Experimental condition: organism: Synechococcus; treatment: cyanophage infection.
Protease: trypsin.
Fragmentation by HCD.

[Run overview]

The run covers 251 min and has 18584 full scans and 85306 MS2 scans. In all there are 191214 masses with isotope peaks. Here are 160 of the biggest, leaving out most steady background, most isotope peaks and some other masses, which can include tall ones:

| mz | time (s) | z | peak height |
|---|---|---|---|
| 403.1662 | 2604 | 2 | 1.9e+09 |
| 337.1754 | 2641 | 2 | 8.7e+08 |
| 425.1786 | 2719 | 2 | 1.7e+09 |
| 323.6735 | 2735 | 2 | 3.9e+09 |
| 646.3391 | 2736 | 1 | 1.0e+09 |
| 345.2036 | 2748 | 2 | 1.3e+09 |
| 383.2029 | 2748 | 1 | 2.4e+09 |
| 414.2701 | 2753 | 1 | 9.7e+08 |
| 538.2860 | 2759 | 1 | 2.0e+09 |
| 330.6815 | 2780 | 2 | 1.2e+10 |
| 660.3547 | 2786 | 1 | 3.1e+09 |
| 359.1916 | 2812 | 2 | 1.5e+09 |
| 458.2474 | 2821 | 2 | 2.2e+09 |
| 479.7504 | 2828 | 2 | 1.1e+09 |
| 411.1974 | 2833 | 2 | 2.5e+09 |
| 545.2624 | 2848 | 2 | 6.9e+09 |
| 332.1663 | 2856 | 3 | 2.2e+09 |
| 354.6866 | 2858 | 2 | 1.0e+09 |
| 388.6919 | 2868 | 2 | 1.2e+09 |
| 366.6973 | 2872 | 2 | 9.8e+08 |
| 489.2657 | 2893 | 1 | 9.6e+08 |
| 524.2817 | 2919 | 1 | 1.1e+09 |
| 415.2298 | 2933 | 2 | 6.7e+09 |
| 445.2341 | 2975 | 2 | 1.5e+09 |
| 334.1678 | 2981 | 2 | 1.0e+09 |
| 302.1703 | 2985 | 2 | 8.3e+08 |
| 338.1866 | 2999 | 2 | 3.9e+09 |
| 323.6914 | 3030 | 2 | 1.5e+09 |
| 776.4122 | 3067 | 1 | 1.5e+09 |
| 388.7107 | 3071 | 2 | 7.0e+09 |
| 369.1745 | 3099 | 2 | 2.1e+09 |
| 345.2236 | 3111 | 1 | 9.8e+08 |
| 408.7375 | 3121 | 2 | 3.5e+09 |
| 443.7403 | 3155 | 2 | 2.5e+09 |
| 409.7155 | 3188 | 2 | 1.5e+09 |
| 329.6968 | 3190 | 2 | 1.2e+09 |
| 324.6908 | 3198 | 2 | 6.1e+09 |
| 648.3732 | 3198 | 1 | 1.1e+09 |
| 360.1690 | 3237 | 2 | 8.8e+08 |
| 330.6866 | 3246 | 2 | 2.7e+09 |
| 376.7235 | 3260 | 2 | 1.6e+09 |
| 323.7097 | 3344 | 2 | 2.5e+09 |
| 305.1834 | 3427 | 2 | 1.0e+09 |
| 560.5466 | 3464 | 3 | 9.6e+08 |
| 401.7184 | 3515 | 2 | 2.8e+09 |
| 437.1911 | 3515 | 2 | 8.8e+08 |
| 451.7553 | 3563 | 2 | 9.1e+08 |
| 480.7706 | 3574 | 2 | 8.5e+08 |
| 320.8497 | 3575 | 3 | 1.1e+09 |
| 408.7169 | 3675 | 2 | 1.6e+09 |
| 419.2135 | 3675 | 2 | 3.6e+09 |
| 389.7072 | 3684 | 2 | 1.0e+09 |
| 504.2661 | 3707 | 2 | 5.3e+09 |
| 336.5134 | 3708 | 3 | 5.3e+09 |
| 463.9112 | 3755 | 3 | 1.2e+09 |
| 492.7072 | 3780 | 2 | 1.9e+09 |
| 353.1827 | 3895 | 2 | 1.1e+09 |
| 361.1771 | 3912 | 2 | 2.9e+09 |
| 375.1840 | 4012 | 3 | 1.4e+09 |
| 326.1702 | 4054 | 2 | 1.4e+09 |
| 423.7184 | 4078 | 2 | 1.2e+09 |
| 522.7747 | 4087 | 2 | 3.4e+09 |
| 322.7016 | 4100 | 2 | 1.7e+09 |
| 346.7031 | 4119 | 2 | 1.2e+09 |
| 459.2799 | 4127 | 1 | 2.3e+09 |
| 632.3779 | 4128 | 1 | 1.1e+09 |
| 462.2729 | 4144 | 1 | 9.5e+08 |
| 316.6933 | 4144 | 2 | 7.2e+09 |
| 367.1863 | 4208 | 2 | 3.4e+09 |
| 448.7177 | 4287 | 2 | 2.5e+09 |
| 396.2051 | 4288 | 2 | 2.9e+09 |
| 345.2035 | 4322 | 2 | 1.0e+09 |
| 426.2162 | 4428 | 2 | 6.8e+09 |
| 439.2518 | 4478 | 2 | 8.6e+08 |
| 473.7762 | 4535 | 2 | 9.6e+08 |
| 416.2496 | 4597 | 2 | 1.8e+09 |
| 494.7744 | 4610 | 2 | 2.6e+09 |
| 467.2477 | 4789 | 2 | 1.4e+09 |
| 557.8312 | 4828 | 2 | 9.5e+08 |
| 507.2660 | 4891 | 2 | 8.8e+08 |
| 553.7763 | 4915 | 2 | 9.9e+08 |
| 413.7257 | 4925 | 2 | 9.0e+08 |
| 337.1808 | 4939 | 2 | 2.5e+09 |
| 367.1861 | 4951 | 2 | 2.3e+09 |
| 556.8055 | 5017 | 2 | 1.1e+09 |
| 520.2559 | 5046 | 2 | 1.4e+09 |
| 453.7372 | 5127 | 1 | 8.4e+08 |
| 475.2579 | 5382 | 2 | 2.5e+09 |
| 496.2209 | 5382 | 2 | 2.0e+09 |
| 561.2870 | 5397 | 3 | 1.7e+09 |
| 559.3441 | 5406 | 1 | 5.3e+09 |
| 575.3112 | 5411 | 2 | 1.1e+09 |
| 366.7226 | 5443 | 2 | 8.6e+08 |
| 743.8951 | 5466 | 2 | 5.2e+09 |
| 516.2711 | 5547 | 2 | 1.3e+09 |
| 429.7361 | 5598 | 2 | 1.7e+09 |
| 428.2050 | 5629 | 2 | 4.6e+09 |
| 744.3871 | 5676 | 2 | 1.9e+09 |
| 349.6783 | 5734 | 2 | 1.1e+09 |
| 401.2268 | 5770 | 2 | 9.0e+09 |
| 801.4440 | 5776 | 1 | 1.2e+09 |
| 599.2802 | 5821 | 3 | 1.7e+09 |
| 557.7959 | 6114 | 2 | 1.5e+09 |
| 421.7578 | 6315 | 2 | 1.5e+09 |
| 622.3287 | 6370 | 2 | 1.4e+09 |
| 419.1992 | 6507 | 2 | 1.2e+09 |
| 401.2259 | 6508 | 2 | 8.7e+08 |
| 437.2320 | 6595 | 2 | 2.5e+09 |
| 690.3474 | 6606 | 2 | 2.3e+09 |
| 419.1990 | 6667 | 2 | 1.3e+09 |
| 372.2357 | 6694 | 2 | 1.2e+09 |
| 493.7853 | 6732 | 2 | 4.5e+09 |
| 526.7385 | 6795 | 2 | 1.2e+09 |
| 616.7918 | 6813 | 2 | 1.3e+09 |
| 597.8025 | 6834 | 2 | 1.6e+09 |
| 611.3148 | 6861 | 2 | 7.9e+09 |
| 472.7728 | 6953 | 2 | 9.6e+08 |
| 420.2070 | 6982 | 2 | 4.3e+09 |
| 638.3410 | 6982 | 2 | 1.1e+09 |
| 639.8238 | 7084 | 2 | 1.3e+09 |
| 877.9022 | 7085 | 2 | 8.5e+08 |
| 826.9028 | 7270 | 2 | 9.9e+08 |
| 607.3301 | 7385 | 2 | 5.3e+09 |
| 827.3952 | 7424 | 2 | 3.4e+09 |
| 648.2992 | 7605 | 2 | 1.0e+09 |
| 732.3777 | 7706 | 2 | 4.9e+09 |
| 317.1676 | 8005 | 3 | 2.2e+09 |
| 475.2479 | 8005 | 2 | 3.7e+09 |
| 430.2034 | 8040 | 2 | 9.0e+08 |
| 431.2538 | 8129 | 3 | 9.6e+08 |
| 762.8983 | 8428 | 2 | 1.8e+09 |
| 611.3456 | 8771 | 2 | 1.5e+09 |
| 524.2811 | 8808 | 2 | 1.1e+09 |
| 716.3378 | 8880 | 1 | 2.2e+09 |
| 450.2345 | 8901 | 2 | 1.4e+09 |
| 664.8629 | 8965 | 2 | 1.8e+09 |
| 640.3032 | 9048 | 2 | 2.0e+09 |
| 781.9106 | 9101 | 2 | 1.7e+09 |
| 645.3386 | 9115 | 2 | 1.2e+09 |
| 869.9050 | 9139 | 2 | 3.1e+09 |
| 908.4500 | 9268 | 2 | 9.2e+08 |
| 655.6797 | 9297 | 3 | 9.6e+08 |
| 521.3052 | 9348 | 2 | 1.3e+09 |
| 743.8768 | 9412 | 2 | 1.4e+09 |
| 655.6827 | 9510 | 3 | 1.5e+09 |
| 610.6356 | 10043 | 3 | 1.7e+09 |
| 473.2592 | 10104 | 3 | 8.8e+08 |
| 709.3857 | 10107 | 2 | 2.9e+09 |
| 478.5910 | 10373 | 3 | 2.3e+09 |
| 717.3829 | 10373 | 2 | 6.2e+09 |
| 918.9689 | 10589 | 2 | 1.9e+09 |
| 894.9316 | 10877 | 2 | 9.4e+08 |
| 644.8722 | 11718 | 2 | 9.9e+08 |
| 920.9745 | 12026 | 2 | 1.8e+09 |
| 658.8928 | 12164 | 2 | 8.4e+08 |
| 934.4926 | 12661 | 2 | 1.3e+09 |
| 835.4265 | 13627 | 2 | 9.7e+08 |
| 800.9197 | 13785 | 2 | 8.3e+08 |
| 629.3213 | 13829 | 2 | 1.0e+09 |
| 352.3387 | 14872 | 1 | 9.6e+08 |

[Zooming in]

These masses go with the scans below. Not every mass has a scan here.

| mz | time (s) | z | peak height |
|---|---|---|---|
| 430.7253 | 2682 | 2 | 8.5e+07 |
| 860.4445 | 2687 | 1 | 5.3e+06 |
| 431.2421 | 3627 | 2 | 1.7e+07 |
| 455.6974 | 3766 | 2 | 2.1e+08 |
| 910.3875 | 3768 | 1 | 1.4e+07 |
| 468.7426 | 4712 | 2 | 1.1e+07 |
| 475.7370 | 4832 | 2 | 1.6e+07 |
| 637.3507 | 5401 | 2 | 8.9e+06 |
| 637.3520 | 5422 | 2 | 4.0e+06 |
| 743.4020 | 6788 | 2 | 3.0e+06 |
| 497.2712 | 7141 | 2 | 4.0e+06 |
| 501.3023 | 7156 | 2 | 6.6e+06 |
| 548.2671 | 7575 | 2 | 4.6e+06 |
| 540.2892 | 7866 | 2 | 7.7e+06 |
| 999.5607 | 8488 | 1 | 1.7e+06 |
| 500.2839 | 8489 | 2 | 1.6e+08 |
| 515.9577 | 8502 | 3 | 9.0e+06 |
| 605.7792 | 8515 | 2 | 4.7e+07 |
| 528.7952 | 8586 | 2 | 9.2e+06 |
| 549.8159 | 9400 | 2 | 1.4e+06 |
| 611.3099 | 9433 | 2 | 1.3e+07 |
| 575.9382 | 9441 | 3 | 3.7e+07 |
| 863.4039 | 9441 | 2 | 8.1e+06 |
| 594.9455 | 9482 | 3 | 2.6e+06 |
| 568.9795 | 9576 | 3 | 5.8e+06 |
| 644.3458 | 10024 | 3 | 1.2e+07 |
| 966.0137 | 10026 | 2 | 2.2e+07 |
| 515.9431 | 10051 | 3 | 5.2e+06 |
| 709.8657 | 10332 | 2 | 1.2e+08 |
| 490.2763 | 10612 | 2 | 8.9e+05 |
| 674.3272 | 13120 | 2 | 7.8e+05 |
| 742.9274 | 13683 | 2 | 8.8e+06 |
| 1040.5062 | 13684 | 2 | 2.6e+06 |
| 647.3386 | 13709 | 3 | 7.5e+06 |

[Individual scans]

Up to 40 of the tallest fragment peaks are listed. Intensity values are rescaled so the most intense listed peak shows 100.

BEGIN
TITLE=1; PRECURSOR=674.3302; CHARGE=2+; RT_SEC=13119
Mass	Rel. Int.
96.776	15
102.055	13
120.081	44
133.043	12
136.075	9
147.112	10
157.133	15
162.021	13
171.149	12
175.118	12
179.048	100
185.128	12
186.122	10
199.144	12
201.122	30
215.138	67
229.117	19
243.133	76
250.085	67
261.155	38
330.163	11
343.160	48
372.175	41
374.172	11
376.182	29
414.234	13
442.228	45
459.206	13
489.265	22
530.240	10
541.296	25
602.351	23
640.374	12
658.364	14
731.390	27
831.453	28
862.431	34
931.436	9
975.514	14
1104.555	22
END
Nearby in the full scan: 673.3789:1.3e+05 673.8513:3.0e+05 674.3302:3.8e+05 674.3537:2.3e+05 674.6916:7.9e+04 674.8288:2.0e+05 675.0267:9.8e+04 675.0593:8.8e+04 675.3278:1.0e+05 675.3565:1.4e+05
Peak labels: 102.06 is imm. E; 133.04 is imm. C(cam); 179.05 is y1; 201.12 is a2; 229.12 is b2; 250.09 is y2; 330.16 is int. SEL; 343.16 is b3; 372.18 is int. ELE; 414.23 is a4; 442.23 is b4; 459.21 is int. SELE; 541.30 is b5
Best match: DLNVVVSELEAC(cam)
Estimated confidence: fairly confident, 90%

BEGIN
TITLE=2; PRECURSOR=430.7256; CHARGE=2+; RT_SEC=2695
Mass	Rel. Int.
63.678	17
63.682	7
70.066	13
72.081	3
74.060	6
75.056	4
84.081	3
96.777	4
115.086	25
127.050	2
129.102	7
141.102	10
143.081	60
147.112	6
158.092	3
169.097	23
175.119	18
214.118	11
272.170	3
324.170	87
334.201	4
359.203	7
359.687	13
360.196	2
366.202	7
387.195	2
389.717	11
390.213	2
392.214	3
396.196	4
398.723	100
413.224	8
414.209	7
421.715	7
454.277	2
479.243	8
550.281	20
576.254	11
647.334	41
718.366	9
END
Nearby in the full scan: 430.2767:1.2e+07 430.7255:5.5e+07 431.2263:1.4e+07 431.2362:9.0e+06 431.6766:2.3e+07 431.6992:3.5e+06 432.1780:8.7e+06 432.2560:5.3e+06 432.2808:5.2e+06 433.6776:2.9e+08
Peak labels: 70.07 is imm. P; 74.06 is imm. T; 84.08 is imm. K-NH3; 115.09 is a2; 129.10 is y1-H2O; 141.10 is int. AP-CO; 143.08 is b2; 147.11 is y1; 169.10 is int. AP; 214.12 is b3; 324.17 is y7++; 359.69 is y8++; 392.21 is y4; 479.24 is y5; 550.28 is y6; 647.33 is y7; 718.37 is y8
Best match: AAAPASTGSK
Estimated confidence: confident, 99%

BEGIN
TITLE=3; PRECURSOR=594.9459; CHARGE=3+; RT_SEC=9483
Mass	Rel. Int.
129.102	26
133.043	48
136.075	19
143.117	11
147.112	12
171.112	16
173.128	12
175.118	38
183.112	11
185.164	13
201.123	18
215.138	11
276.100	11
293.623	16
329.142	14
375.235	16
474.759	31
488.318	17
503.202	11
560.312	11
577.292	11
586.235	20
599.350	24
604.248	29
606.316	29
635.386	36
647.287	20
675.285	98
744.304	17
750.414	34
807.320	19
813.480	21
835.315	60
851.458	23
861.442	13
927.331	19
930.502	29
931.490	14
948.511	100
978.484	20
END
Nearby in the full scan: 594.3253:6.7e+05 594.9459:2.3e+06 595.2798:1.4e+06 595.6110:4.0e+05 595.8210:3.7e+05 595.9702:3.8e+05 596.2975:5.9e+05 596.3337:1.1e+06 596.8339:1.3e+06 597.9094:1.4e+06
Peak labels: 133.04 is imm. C(cam); 173.13 is int. LS-CO; 175.12 is y1; 183.11 is int. LS-H2O; 201.12 is int. LS; 293.62 is b4-H2O++; 329.14 is b5-H2O++; 375.24 is y3; 474.76 is y8++; 488.32 is y4; 503.20 is b3; 586.24 is b4-H2O; 604.25 is b4; 635.39 is y5; 647.29 is a5; 675.29 is b5; 750.41 is y6; 807.32 is a6; 835.32 is b6; 851.46 is y7; 930.50 is y8-H2O; 931.49 is y8-NH3; 948.51 is y8
Best match: (cam)-RC(cam)ETAC(cam)PTDFLSIR
Estimated confidence: leaning, 70%

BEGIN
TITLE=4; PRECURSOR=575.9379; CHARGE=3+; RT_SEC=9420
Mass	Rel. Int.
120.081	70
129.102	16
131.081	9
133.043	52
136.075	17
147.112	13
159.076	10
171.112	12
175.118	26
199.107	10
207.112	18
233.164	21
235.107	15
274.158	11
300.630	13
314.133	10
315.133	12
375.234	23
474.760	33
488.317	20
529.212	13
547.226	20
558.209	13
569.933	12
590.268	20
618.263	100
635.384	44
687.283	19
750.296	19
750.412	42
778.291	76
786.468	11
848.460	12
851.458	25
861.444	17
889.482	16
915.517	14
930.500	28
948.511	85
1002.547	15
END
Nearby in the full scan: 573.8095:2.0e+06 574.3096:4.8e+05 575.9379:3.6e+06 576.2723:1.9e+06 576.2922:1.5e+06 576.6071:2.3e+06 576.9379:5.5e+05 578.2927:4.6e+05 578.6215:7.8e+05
Peak labels: 120.08 is imm. F; 133.04 is imm. C(cam); 171.11 is int. PT-CO; 175.12 is y1; 199.11 is int. PT; 300.63 is b5-H2O++; 314.13 is int. PTD; 375.23 is y3; 474.76 is y8++; 488.32 is y4; 529.21 is b4-H2O; 547.23 is b4; 569.93 is precursor-H2O+++; 590.27 is a5; 618.26 is b5; 635.38 is y5; 750.30 is a6; 750.41 is y6; 778.29 is b6; 851.46 is y7; 930.50 is y8-H2O; 948.51 is y8
Best match: RC(cam)ETAC(cam)PTDFLSIR
Estimated confidence: confident, 99%

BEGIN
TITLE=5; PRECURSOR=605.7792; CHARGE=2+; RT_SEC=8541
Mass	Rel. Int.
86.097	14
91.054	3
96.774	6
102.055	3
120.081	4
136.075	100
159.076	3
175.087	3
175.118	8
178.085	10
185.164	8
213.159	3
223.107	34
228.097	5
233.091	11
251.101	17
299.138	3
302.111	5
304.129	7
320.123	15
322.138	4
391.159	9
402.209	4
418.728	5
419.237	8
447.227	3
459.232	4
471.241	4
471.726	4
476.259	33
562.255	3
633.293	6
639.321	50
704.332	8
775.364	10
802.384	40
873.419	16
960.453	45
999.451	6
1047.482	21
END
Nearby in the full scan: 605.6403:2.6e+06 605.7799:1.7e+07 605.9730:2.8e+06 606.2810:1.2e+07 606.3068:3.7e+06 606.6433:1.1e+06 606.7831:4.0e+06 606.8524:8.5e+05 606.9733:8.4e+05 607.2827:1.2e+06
Peak labels: 120.08 is imm. F; 136.08 is imm. Y; 159.08 is int. SA; 175.12 is y1; 223.11 is a2; 233.09 is b2-H2O; 251.10 is b2; 304.13 is int. SAY-H2O; 320.12 is b3-H2O; 322.14 is int. SAY; 391.16 is b4-H2O; 402.21 is y3-NH3; 419.24 is y3; 459.23 is y4-NH3; 471.73 is y8-H2O++; 476.26 is y4; 639.32 is y5; 802.38 is y6; 873.42 is y7; 960.45 is y8; 1047.48 is y9
Best match: YSSAYYGPFR
Estimated confidence: confident, 99%

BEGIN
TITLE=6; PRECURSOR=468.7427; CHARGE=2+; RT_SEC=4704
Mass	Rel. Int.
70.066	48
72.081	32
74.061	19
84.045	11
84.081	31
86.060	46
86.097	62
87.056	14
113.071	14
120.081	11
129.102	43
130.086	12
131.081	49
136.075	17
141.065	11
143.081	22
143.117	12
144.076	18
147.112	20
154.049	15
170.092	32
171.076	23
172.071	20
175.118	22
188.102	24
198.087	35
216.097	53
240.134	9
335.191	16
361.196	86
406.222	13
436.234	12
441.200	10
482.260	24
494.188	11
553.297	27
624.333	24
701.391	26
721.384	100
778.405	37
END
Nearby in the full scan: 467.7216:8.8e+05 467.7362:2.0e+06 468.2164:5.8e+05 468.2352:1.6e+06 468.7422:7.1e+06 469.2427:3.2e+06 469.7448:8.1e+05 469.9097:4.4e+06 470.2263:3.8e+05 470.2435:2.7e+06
Peak labels: 70.07 is imm. P; 74.06 is imm. T; 84.08 is imm. K-NH3; 120.08 is imm. F; 129.10 is y1-H2O; 130.09 is y1-NH3; 131.08 is a1; 143.08 is int. AA; 147.11 is y1; 188.10 is a2; 198.09 is b2-H2O; 216.10 is b2; 240.13 is int. PAA; 335.19 is y3; 361.20 is y7++; 482.26 is y4; 553.30 is y5; 624.33 is y6; 721.38 is y7; 778.41 is y8
Best match: (cam)-TGPAAFSTK
Estimated confidence: leaning, 80%

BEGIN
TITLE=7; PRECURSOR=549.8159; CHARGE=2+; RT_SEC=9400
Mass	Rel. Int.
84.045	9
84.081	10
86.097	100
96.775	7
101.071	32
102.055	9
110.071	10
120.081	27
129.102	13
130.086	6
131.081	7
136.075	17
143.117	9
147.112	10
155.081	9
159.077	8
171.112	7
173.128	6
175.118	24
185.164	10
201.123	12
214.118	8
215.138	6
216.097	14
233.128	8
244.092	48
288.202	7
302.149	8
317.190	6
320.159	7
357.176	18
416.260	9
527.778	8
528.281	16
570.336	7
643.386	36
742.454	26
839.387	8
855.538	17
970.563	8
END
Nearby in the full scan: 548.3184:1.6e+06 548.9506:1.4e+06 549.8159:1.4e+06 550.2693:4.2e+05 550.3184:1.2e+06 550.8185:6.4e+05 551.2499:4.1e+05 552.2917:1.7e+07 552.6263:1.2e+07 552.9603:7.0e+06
Peak labels: 86.10 is imm. L/I; 101.07 is a1; 143.12 is int. VA-CO; 171.11 is int. VA; 175.12 is y1; 214.12 is int. VN; 216.10 is a2; 244.09 is b2; 317.19 is y3; 357.18 is b3; 416.26 is y4; 643.39 is y6; 742.45 is y7; 855.54 is y8; 970.56 is y9
Best match: (cam)-ADLVNLVAAR
Estimated confidence: fairly confident, 85%

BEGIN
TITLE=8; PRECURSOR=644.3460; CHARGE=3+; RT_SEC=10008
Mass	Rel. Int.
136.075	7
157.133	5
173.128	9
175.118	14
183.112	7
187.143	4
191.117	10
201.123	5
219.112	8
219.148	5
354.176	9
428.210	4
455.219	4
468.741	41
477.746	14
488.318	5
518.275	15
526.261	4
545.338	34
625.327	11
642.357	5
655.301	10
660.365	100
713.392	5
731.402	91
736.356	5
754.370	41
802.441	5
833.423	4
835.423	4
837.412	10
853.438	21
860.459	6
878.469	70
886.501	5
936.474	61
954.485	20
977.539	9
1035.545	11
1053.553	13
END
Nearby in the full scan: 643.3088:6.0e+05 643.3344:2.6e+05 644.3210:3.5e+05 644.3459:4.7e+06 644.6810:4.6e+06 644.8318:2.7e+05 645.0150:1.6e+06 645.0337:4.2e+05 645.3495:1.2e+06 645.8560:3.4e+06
Peak labels: 173.13 is int. VT-CO; 175.12 is y1; 183.11 is int. VT-H2O; 191.12 is int. FA-CO; 201.12 is int. VT; 219.11 is int. FA; 354.18 is int. PQQ; 488.32 is y4; 526.26 is int. PQQTA; 545.34 is y5; 625.33 is b6; 642.36 is y6-H2O; 655.30 is int. PQQTAE; 660.37 is y6; 713.39 is y7-H2O; 731.40 is y7; 736.36 is b7-H2O; 754.37 is b7; 835.42 is b8-H2O; 853.44 is b8; 860.46 is y8-H2O; 878.47 is y8; 936.47 is b9-H2O; 954.49 is b9; 977.54 is y9; 1035.55 is b10-H2O; 1053.55 is b10
Best match: VPQQTAEVTVFAN(deam)GTVIR
Estimated confidence: confident, 98%

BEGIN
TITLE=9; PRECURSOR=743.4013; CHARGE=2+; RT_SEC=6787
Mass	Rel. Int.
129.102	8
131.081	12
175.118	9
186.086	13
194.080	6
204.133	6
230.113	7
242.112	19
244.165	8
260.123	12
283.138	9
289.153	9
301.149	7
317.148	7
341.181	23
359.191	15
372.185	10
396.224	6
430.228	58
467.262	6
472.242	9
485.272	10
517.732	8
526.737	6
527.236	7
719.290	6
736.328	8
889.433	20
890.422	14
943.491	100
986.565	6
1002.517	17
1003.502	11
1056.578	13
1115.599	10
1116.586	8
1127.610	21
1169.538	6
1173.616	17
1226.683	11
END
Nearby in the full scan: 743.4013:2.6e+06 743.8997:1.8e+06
Peak labels: 131.08 is a1; 175.12 is y1; 186.09 is int. QG; 230.11 is int. QT; 242.11 is b2-H2O; 260.12 is b2; 283.14 is int. PQG; 341.18 is b3-H2O; 359.19 is b3; 396.22 is int. LPQG; 430.23 is b4; 943.49 is y9; 1056.58 is y10; 1127.61 is y11; 1226.68 is y12
Best match: (cam)-TTVALPQGTGQTVR
Estimated confidence: tentative, 40%

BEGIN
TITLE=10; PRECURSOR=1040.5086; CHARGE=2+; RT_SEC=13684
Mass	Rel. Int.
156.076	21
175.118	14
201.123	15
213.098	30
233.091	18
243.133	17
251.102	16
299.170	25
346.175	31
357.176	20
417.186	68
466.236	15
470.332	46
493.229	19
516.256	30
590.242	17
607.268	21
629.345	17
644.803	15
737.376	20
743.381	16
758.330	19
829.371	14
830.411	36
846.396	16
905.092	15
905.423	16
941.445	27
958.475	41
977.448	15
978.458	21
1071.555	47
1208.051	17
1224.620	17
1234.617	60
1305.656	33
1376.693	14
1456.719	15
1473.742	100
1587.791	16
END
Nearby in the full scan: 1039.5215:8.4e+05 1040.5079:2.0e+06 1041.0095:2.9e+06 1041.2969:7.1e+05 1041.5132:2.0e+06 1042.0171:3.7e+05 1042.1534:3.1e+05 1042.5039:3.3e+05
Peak labels: 156.08 is y1; 201.12 is int. SL; 213.10 is y2; 233.09 is b2-H2O; 243.13 is int. LE; 251.10 is b2; 346.18 is b3-H2O; 357.18 is int. LEN; 417.19 is y4; 493.23 is b4; 516.26 is y5; 590.24 is b5-NH3; 607.27 is b5; 629.35 is y6; 737.38 is y14++; 743.38 is y7; 758.33 is b7-NH3; 829.37 is b8-NH3; 830.41 is y8; 846.40 is b8; 941.45 is y9-NH3; 958.48 is y9; 1071.56 is y10; 1234.62 is y11; 1305.66 is y12; 1376.69 is y13; 1456.72 is y14-NH3; 1473.74 is y14; 1587.79 is y15
Best match: YSLENPAAYIQSNLVGFGH
Estimated confidence: confident, 99%

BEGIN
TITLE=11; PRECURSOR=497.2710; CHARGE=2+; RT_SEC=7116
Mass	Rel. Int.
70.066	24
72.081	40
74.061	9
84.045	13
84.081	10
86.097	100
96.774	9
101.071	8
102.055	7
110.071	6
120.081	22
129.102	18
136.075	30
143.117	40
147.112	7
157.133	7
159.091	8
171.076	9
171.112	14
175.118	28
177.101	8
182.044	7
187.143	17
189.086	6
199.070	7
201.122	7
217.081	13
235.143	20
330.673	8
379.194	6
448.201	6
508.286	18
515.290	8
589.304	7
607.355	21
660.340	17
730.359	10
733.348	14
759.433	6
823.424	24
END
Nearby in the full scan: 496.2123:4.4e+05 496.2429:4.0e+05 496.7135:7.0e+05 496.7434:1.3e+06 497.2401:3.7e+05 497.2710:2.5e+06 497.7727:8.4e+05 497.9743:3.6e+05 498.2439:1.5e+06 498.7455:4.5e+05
Peak labels: 72.08 is imm. V; 84.05 is imm. E-H2O; 86.10 is imm. L/I; 102.06 is imm. E; 136.08 is imm. Y; 143.12 is a2; 171.11 is b2; 175.12 is y1; 189.09 is int. SE-CO; 199.07 is int. SE-H2O; 201.12 is int. LS; 217.08 is int. SE; 508.29 is y4; 607.36 is y5; 823.42 is y7
Best match: GLSEVAYVR
Estimated confidence: fairly confident, 95%

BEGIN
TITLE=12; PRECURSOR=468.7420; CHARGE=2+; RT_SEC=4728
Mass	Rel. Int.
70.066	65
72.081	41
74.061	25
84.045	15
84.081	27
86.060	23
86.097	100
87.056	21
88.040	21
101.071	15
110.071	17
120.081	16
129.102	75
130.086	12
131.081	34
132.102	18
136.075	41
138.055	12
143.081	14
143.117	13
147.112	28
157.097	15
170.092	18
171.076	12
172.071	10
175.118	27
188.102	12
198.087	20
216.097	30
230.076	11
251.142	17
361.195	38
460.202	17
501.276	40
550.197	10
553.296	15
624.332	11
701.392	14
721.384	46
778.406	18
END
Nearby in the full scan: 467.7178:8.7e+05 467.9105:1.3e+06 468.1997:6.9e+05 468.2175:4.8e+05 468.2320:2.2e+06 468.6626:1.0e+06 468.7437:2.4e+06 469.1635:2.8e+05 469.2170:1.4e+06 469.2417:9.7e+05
Peak labels: 70.07 is imm. P; 74.06 is imm. T; 84.08 is imm. K-NH3; 120.08 is imm. F; 129.10 is y1-H2O; 130.09 is y1-NH3; 131.08 is a1; 147.11 is y1; 188.10 is a2; 198.09 is b2-H2O; 216.10 is b2; 361.20 is y7++; 553.30 is y5; 624.33 is y6; 721.38 is y7; 778.41 is y8
Best match: (cam)-TGPAAFSTK
Estimated confidence: fairly confident, 85%

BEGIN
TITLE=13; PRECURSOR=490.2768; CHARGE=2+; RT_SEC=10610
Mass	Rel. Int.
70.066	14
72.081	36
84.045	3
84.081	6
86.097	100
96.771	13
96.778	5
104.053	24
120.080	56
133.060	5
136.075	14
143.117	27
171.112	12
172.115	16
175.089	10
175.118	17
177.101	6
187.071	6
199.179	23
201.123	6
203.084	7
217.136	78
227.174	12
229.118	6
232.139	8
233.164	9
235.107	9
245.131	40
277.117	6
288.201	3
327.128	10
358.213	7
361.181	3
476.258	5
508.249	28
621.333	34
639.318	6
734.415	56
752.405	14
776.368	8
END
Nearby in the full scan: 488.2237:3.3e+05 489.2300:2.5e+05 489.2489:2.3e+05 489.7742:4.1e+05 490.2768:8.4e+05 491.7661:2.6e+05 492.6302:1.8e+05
Peak labels: 84.05 is imm. E-H2O; 86.10 is imm. L/I; 104.05 is imm. M; 120.08 is imm. F; 175.12 is y1; 187.07 is int. EG; 199.18 is int. II-CO; 217.14 is a2; 227.17 is int. II; 232.14 is y2; 245.13 is b2; 277.12 is int. FE; 358.21 is b3; 361.18 is y3; 508.25 is y4; 621.33 is y5; 734.42 is y6
Best match: MIILFEGR as its M+1 isotope
Estimated confidence: confident, 99%

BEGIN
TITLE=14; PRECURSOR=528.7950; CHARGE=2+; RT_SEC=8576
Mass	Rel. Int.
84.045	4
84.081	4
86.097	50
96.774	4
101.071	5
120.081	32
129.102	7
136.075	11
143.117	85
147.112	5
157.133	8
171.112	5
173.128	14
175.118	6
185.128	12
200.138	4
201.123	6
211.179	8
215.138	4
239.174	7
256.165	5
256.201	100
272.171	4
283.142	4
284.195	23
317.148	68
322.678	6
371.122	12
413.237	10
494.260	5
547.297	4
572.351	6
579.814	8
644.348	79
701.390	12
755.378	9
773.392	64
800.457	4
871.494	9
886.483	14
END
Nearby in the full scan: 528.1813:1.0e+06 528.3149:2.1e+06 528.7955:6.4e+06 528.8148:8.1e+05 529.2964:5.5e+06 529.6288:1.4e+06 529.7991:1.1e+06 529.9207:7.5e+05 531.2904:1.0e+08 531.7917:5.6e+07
Peak labels: 84.05 is imm. E-H2O; 86.10 is imm. L/I; 120.08 is imm. F; 143.12 is a1; 171.11 is b1; 256.20 is a2; 272.17 is y2; 284.20 is b2; 322.68 is y6++; 413.24 is b3; 547.30 is y5; 644.35 is y6; 755.38 is y7-H2O; 773.39 is y7
Best match: (cam)-LIEPAGFRP
Estimated confidence: fairly confident, 85%

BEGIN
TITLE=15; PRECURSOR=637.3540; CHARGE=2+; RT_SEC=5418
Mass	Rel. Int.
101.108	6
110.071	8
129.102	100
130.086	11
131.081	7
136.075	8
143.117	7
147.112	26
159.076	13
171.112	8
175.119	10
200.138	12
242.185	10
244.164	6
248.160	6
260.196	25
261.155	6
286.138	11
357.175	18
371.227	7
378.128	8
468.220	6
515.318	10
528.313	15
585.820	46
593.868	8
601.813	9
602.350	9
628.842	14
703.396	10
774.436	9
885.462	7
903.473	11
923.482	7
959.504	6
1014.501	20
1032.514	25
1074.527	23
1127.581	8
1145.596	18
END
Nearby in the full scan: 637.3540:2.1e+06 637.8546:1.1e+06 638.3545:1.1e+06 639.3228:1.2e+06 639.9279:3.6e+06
Peak labels: 101.11 is a1; 175.12 is y1; 371.23 is b3; 628.84 is precursor-NH3++; 703.40 is y6; 774.44 is y7; 885.46 is y8-H2O; 903.47 is y8; 1127.58 is y10-H2O; 1145.60 is y10
Best match: KELEAQMLVGR
Estimated confidence: leaning, 65%
Could also be: KLEEAQMLVGR (doubtful, 25%)

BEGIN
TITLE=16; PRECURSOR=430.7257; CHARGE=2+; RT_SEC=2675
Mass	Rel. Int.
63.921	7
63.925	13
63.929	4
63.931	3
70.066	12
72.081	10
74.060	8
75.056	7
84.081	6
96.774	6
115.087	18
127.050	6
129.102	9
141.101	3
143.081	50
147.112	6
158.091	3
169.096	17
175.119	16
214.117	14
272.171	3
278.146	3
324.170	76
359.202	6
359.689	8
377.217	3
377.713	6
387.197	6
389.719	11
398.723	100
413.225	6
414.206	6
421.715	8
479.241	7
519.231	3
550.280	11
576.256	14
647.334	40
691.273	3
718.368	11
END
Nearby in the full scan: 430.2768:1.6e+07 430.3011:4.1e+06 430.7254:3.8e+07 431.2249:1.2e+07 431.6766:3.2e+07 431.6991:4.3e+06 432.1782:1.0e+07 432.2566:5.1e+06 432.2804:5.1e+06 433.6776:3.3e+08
The same precursor as scan 2 and at about the same time. The peaks in common include scan 2's b3, y1, y5, y6, y7, y7++, y8 and y8++.
Peak labels: 70.07 is imm. P; 74.06 is imm. T; 84.08 is imm. K-NH3; 115.09 is a2; 129.10 is y1-H2O; 141.10 is int. AP-CO; 143.08 is b2; 147.11 is y1; 169.10 is int. AP; 214.12 is b3; 324.17 is y7++; 359.69 is y8++; 421.72 is precursor-H2O++; 479.24 is y5; 550.28 is y6; 647.33 is y7; 718.37 is y8
Best match: AAAPASTGSK
Estimated confidence: confident, 99%

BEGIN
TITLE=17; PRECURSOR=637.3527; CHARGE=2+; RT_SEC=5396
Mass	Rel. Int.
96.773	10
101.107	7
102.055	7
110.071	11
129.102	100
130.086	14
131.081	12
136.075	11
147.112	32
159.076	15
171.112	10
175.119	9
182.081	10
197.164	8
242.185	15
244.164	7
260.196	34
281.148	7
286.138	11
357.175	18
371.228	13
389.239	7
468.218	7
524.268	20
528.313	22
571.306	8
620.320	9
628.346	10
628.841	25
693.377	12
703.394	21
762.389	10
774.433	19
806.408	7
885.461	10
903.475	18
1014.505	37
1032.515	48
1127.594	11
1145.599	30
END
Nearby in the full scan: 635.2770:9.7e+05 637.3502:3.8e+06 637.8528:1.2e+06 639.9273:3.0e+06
Peak labels: 101.11 is a1; 102.06 is imm. E; 175.12 is y1; 371.23 is b3; 571.31 is b5; 628.35 is precursor-H2O++; 628.84 is precursor-NH3++; 703.39 is y6; 774.43 is y7; 885.46 is y8-H2O; 903.48 is y8; 1127.59 is y10-H2O; 1145.60 is y10
Best match: KELEAQMLVGR
Estimated confidence: leaning, 70%
Could also be: KLEEAQMLVGR (doubtful, 25%)

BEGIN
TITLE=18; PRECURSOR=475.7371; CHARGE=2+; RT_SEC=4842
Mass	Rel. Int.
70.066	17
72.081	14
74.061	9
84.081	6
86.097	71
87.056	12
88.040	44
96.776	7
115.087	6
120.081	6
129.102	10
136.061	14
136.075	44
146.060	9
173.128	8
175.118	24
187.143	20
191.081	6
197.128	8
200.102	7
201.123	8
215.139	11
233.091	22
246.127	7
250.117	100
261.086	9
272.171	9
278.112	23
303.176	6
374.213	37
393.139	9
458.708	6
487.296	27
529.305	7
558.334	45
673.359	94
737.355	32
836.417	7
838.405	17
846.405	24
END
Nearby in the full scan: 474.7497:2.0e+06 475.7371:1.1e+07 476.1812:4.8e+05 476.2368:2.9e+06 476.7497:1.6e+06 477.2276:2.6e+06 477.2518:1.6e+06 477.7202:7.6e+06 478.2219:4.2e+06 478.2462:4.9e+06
Peak labels: 86.10 is imm. L/I; 87.06 is a1; 88.04 is imm. D; 136.08 is imm. Y; 175.12 is y1; 200.10 is int. AQ; 250.12 is a2; 261.09 is b2-NH3; 278.11 is b2; 303.18 is y2; 374.21 is y3; 393.14 is b3; 487.30 is y4; 558.33 is y5; 673.36 is y6; 836.42 is y7
Best match: NYDAIAQR
Estimated confidence: confident, 99%

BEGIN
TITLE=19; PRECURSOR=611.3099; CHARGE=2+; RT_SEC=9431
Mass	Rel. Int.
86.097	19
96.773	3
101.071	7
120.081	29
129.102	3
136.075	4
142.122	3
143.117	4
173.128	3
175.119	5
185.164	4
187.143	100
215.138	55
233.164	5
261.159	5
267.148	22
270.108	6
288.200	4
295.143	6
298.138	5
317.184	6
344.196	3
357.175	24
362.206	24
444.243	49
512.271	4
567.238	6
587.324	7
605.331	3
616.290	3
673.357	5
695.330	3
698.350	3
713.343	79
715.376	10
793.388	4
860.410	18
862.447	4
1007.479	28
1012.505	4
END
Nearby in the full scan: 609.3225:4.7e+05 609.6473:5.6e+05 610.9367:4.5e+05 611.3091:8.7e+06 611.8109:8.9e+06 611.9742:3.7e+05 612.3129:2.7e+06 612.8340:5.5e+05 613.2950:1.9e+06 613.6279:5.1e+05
Peak labels: 86.10 is imm. L/I; 120.08 is imm. F; 129.10 is y1-H2O; 187.14 is a2; 215.14 is b2; 233.16 is int. IF-CO; 261.16 is int. IF; 267.15 is int. FF-CO; 270.11 is int. PGD; 295.14 is int. FF; 298.14 is int. PAE; 344.20 is b3-H2O; 357.18 is y7++; 362.21 is b3; 444.24 is y4; 567.24 is int. PGDPAE; 616.29 is y6; 695.33 is y7-H2O; 713.34 is y7; 860.41 is y8; 1007.48 is y9
Best match: TIFFPGDPAEK
Estimated confidence: confident, 99%

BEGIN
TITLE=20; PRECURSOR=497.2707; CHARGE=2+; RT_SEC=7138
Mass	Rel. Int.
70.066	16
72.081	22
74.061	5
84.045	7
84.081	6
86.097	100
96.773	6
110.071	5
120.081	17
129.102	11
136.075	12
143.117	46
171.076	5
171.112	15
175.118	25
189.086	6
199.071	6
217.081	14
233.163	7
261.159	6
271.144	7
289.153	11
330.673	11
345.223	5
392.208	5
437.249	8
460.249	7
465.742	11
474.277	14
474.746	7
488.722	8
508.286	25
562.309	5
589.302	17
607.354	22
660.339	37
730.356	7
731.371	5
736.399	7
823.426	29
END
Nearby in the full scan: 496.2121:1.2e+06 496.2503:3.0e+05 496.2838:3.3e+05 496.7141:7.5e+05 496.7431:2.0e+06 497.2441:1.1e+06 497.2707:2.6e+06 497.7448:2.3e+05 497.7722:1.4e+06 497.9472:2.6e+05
The same precursor as scan 11 and at about the same time. Recurring here: that scan's b2, y1, y4, y5 and y7.
Peak labels: 72.08 is imm. V; 84.05 is imm. E-H2O; 86.10 is imm. L/I; 136.08 is imm. Y; 143.12 is a2; 171.11 is b2; 175.12 is y1; 189.09 is int. SE-CO; 199.07 is int. SE-H2O; 217.08 is int. SE; 437.25 is y3; 460.25 is y8-NH3++; 508.29 is y4; 607.35 is y5; 736.40 is y6; 823.43 is y7
Best match: GLSEVAYVR
Estimated confidence: confident, 99%

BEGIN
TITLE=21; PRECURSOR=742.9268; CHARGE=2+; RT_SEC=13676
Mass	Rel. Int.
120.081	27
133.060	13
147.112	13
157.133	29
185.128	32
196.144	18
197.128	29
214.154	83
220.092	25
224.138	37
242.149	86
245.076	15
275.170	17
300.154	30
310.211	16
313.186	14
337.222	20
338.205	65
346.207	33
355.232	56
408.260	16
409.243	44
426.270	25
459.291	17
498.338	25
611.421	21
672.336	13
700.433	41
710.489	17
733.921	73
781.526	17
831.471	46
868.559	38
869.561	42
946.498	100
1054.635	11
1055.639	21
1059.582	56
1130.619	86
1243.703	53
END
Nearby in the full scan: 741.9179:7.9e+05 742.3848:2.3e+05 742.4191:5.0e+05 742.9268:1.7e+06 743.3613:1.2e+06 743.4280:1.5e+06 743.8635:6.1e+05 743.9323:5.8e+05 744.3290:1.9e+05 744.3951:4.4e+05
Peak labels: 147.11 is y1; 157.13 is int. IA-CO; 185.13 is int. IA; 214.15 is a2; 224.14 is b2-H2O; 242.15 is b2; 275.17 is y3; 300.15 is int. ALD; 313.19 is int. IAGA; 337.22 is b3-H2O; 338.21 is b3-NH3; 346.21 is y4; 355.23 is b3; 408.26 is b4-H2O; 409.24 is b4-NH3; 426.27 is b4; 459.29 is y5; 700.43 is y8; 733.92 is precursor-H2O++; 831.47 is y9; 946.50 is y10; 1059.58 is y11; 1130.62 is y12; 1243.70 is y13
Best match: QLIALDMGALIAGAK
Estimated confidence: confident, 99%

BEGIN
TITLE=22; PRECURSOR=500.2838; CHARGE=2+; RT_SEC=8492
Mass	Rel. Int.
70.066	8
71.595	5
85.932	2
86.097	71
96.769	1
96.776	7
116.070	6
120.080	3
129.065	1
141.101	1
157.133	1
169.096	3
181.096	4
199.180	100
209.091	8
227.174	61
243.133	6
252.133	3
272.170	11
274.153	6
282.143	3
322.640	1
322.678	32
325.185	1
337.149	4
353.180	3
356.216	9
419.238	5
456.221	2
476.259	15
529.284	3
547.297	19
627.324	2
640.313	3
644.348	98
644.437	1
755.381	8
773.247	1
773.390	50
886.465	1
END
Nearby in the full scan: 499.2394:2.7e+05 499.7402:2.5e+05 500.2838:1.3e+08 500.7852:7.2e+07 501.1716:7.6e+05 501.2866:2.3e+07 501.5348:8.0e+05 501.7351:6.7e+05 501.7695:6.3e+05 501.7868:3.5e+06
Against scan 14, the neutral mass is about 57.02 Da lighter. The peaks in common include scan 14's y2, y5, y6, y6++ and y7. Moved by the same mass: that scan's b2 to 227.17, b3 to 356.22.
Peak labels: 70.07 is imm. P; 86.10 is imm. L/I; 116.07 is y1; 120.08 is imm. F; 129.07 is int. AG; 141.10 is int. PA-CO; 169.10 is int. PA; 199.18 is a2; 227.17 is b2; 243.13 is int. IE; 272.17 is y2; 274.15 is y5++; 322.68 is y6++; 356.22 is b3; 419.24 is y3; 476.26 is y4; 529.28 is int. PAGFR; 547.30 is y5; 627.32 is y6-NH3; 644.35 is y6; 755.38 is y7-H2O; 773.39 is y7
Best match: LIEPAGFRP
Estimated confidence: confident, 99%

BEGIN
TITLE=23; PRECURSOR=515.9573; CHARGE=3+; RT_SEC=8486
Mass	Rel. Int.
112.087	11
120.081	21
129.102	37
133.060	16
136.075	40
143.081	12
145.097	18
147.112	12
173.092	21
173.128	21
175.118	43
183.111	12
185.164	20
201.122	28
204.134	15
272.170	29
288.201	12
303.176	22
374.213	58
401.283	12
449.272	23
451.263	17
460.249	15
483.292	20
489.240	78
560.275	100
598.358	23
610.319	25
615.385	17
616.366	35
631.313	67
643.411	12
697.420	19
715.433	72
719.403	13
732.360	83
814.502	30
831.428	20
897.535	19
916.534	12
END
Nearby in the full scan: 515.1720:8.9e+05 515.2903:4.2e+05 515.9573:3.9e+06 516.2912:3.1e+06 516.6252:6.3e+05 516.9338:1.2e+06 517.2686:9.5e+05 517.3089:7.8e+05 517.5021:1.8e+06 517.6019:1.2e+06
Peak labels: 112.09 is imm. R-NH3; 143.08 is int. AA; 145.10 is int. TA-CO; 173.09 is int. TA; 173.13 is int. VT-CO; 175.12 is y1; 183.11 is int. VT-H2O; 201.12 is int. VT; 303.18 is y3; 374.21 is y4; 449.27 is b9-H2O++; 489.24 is y5; 560.28 is y6; 598.36 is b6-H2O; 616.37 is b6; 631.31 is y7; 697.42 is b7-H2O; 715.43 is b7; 732.36 is y8; 814.50 is b8; 831.43 is y9; 897.54 is b9-H2O
Best match: KSVVTTVVTAADAAGR
Estimated confidence: confident, 99%

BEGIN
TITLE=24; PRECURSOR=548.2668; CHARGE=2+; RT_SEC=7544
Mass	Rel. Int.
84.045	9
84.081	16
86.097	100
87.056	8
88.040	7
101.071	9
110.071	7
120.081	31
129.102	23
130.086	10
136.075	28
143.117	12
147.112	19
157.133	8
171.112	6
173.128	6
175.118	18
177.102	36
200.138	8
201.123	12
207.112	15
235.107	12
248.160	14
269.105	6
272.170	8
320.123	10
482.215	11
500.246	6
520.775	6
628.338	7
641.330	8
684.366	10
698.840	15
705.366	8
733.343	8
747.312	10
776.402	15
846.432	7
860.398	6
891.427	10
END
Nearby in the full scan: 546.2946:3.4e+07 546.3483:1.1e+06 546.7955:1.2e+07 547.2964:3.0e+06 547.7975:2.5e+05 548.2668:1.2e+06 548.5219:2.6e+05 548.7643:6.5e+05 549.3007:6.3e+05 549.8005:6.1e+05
Peak labels: 87.06 is imm. N; 88.04 is imm. D; 120.08 is imm. F; 175.12 is y1; 177.10 is a1; 272.17 is y2; 320.12 is b2; 705.37 is y6; 776.40 is y7; 891.43 is y8
Best match: (cam)-FDANATFPR
Estimated confidence: fairly confident, 85%

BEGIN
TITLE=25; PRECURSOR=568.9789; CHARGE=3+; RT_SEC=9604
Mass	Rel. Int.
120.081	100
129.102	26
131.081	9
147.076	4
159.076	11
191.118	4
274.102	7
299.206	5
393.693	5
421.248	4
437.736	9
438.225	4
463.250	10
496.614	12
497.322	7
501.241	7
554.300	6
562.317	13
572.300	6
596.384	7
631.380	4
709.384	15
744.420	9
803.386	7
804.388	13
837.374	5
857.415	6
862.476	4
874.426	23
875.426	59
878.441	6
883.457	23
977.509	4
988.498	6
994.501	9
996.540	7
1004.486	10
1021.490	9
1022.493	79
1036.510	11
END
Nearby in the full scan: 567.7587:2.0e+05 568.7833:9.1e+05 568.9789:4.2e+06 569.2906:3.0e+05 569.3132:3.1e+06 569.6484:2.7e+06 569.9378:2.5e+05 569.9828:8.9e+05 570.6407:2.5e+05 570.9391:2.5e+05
Peak labels: 120.08 is imm. F; 129.10 is y1-H2O; 463.25 is y4; 562.32 is y5; 596.38 is b5; 709.38 is y6; 883.46 is b8; 996.54 is b9
Best match: RVQLVGDDLFVTNTK
Estimated confidence: fairly confident, 90%

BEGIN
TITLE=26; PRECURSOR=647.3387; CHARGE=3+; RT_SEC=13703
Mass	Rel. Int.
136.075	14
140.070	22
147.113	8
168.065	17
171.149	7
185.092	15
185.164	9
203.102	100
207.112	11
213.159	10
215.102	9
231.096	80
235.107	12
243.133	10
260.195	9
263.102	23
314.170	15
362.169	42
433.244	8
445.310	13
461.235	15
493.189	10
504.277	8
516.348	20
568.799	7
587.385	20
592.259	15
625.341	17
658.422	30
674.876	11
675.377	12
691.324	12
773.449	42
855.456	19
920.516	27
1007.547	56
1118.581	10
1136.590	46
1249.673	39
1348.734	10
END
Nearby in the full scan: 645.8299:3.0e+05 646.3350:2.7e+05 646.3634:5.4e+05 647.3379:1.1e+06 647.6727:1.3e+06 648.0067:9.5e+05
Peak labels: 147.11 is y1; 185.16 is int. VL-CO; 203.10 is a2; 207.11 is int. SF-CO; 213.16 is int. VL; 215.10 is int. DV; 231.10 is b2; 235.11 is int. SF; 243.13 is int. LE; 260.20 is y2; 263.10 is int. FD; 314.17 is int. DVV; 362.17 is int. FDV; 445.31 is y3; 461.24 is int. FDVV; 493.19 is b4; 504.28 is y9++; 516.35 is y4; 568.80 is y10++; 587.39 is y5; 592.26 is b5; 625.34 is y11++; 658.42 is y6; 674.88 is y12++; 675.38 is y12++ isotope; 691.32 is b6; 773.45 is y7; 855.46 is y15++; 920.52 is y8; 1007.55 is y9; 1118.58 is y10-H2O; 1136.59 is y10; 1249.67 is y11; 1348.73 is y12
Best match: TEFDVVLESFDAAAK(cam)IK
Estimated confidence: fairly confident, 90%

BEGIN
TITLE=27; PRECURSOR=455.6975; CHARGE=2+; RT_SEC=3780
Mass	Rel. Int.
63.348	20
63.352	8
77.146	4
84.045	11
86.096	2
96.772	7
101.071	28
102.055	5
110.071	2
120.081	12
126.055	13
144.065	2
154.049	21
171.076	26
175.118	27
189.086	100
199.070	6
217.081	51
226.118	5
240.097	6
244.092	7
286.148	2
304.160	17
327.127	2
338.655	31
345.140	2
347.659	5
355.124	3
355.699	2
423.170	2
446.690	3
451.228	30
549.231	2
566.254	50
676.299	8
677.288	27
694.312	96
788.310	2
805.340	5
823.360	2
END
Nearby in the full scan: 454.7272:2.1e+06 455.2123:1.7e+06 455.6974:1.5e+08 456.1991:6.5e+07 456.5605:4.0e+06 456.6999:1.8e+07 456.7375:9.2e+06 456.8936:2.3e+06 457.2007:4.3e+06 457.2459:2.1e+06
Peak labels: 84.05 is imm. E-H2O; 101.07 is imm. Q; 102.06 is imm. E; 120.08 is imm. F; 175.12 is y1; 189.09 is a2; 199.07 is b2-H2O; 217.08 is b2; 244.09 is int. QD; 286.15 is y2-H2O; 304.16 is y2; 327.13 is b3-H2O; 338.66 is y5-H2O++; 345.14 is b3; 347.66 is y5++; 446.69 is precursor-H2O++; 451.23 is y3; 549.23 is y4-NH3; 566.25 is y4; 676.30 is y5-H2O; 677.29 is y5-NH3; 694.31 is y5; 805.34 is y6-H2O; 823.36 is y6
Best match: SEQDFER
Estimated confidence: confident, 99%

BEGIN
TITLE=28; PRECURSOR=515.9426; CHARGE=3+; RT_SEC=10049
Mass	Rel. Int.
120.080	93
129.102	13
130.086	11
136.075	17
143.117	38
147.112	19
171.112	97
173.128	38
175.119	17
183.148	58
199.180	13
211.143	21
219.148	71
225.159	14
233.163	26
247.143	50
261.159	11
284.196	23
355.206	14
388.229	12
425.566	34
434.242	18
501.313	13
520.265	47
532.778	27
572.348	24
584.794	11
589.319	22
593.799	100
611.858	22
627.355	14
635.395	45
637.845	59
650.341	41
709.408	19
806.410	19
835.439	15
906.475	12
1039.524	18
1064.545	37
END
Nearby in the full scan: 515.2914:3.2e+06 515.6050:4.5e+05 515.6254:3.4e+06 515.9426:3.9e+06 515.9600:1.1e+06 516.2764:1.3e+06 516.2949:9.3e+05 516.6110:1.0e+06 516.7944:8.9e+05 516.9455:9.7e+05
Peak labels: 120.08 is imm. F; 175.12 is y1; 219.15 is a2; 233.16 is int. FI-CO; 247.14 is b2; 261.16 is int. FI; 355.21 is y7++; 388.23 is y4; 434.24 is y9++; 501.31 is y5; 520.27 is y11++; 572.35 is y6; 584.79 is y12-H2O++; 593.80 is y12++; 650.34 is y13++; 709.41 is y7; 1039.52 is y11
Best match: VFIFGDGTHALAAAR
Estimated confidence: confident, 99%

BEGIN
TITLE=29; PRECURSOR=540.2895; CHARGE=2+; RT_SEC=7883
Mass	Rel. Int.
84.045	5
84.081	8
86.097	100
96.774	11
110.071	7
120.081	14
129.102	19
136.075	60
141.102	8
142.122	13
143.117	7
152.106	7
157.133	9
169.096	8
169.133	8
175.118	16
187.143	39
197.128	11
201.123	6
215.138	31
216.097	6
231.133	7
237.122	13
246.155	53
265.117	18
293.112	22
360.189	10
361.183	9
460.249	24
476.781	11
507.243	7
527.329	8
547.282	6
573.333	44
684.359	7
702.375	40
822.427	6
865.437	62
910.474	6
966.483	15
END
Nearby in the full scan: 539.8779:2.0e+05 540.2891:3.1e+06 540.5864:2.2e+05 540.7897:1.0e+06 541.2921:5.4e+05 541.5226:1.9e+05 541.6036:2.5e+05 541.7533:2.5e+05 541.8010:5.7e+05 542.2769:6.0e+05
Peak labels: 84.05 is imm. E-H2O; 86.10 is imm. L/I; 136.08 is imm. Y; 175.12 is y1; 187.14 is a2; 197.13 is b2-H2O; 215.14 is b2; 237.12 is int. TY-CO; 246.16 is y2; 265.12 is int. TY; 293.11 is int. YE; 360.19 is b3-H2O; 361.18 is y3; 460.25 is y4; 507.24 is b4; 573.33 is y5; 684.36 is y6-H2O; 702.38 is y6; 865.44 is y7; 966.48 is y8
Best match: LTYEIVDAR
Estimated confidence: confident, 99%

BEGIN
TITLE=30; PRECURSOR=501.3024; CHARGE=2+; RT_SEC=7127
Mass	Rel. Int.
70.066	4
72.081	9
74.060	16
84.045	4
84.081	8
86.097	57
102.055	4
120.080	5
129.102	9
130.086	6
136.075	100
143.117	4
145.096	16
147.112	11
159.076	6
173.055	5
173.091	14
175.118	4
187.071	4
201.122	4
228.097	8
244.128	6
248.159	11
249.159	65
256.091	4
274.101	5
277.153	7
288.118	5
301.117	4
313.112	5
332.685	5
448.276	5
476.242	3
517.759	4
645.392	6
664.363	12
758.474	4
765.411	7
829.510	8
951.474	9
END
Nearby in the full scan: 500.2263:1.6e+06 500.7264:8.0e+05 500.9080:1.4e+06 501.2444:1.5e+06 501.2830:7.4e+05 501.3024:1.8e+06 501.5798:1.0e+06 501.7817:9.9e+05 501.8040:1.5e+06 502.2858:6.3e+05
Peak labels: 72.08 is imm. V; 74.06 is a1; 84.08 is imm. K-NH3; 86.10 is imm. L/I; 129.10 is y1-H2O; 130.09 is y1-NH3; 145.10 is a2; 147.11 is y1; 173.09 is b2; 201.12 is y2-NH3; 244.13 is b3; 645.39 is y6; 758.47 is y7; 829.51 is y8
Best match: TAAITNVLAK
Estimated confidence: leaning, 80%

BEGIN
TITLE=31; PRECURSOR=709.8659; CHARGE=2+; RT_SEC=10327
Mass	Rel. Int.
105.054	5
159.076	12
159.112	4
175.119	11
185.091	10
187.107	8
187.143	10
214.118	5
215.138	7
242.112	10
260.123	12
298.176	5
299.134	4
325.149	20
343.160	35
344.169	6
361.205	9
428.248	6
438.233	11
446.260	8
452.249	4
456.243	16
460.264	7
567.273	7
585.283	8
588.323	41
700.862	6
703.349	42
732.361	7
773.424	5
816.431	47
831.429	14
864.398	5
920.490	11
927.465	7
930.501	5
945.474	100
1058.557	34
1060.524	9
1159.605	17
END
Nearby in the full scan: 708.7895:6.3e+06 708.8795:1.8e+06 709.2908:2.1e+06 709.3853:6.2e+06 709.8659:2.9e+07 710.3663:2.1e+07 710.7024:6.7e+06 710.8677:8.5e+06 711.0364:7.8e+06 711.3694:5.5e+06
Peak labels: 159.08 is b2; 175.12 is y1; 187.14 is int. TI-CO; 215.14 is int. TI; 242.11 is b3-H2O; 260.12 is b3; 343.16 is b4-H2O; 344.17 is y2-NH3; 456.24 is b5-H2O; 460.26 is y3; 585.28 is b6-H2O; 588.32 is y5; 700.86 is precursor-H2O++; 703.35 is y6; 816.43 is y7; 927.47 is y8-H2O; 945.47 is y8; 1159.61 is y10
Best match: TGTTIELDGAVWR
Estimated confidence: tentative, 50%
Could also be: TGTTIEIDGAVWR (tentative, 50%)

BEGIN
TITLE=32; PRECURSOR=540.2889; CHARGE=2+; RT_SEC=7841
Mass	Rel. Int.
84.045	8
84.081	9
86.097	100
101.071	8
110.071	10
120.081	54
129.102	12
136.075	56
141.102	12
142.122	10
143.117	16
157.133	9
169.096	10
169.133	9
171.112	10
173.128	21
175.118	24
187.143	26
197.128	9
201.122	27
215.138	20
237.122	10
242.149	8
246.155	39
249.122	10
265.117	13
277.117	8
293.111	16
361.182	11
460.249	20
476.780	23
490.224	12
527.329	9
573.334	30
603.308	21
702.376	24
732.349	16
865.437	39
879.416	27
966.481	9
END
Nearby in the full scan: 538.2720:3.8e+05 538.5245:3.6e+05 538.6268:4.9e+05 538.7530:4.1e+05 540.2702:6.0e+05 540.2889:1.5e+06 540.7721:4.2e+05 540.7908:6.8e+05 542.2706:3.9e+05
The same precursor as scan 29. Recurring here: that scan's y1, y2, y3, y4, y5, y6, y7 and y8.
Peak labels: 84.05 is imm. E-H2O; 86.10 is imm. L/I; 136.08 is imm. Y; 175.12 is y1; 187.14 is a2; 197.13 is b2-H2O; 215.14 is b2; 237.12 is int. TY-CO; 246.16 is y2; 265.12 is int. TY; 293.11 is int. YE; 361.18 is y3; 460.25 is y4; 573.33 is y5; 702.38 is y6; 865.44 is y7; 966.48 is y8
Best match: LTYEIVDAR
Estimated confidence: confident, 99%

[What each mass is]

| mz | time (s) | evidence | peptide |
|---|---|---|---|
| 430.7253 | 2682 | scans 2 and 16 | AAAPASTGSK |
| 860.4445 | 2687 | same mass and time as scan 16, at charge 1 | AAAPASTGSK |
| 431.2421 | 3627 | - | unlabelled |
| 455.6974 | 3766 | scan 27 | SEQDFER |
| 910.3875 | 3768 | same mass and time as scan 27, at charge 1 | SEQDFER |
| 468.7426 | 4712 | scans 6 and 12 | (cam)-TGPAAFSTK |
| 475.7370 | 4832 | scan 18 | NYDAIAQR |
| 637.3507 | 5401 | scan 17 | KELEAQMLVGR (uncertain) |
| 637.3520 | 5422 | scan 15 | KELEAQMLVGR (uncertain) |
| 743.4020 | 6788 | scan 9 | (cam)-TTVALPQGTGQTVR (only a guess) |
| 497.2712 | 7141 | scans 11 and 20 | GLSEVAYVR |
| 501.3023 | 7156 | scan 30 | TAAITNVLAK (uncertain) |
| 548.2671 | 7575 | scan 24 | (cam)-FDANATFPR |
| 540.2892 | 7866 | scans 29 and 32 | LTYEIVDAR |
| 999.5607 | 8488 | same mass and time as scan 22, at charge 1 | LIEPAGFRP |
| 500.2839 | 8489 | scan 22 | LIEPAGFRP |
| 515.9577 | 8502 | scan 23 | KSVVTTVVTAADAAGR |
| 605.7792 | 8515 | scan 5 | YSSAYYGPFR |
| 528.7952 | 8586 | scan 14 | (cam)-LIEPAGFRP |
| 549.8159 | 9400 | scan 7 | (cam)-ADLVNLVAAR |
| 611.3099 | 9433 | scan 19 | TIFFPGDPAEK |
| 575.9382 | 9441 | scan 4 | RC(cam)ETAC(cam)PTDFLSIR |
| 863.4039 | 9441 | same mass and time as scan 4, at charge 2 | RC(cam)ETAC(cam)PTDFLSIR |
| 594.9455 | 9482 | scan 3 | (cam)-RC(cam)ETAC(cam)PTDFLSIR (uncertain) |
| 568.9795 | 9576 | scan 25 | RVQLVGDDLFVTNTK |
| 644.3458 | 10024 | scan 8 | VPQQTAEVTVFAN(deam)GTVIR |
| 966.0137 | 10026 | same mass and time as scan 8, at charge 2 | VPQQTAEVTVFAN(deam)GTVIR |
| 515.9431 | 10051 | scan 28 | VFIFGDGTHALAAAR |
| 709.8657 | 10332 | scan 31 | TGTTIELDGAVWR (I or L uncertain) |
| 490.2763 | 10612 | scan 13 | MIILFEGR as its M+1 isotope |
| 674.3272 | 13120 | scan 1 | DLNVVVSELEAC(cam) |
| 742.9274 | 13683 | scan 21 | QLIALDMGALIAGAK |
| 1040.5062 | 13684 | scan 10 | YSLENPAAYIQSNLVGFGH |
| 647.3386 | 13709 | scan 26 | TEFDVVLESFDAAAK(cam)IK |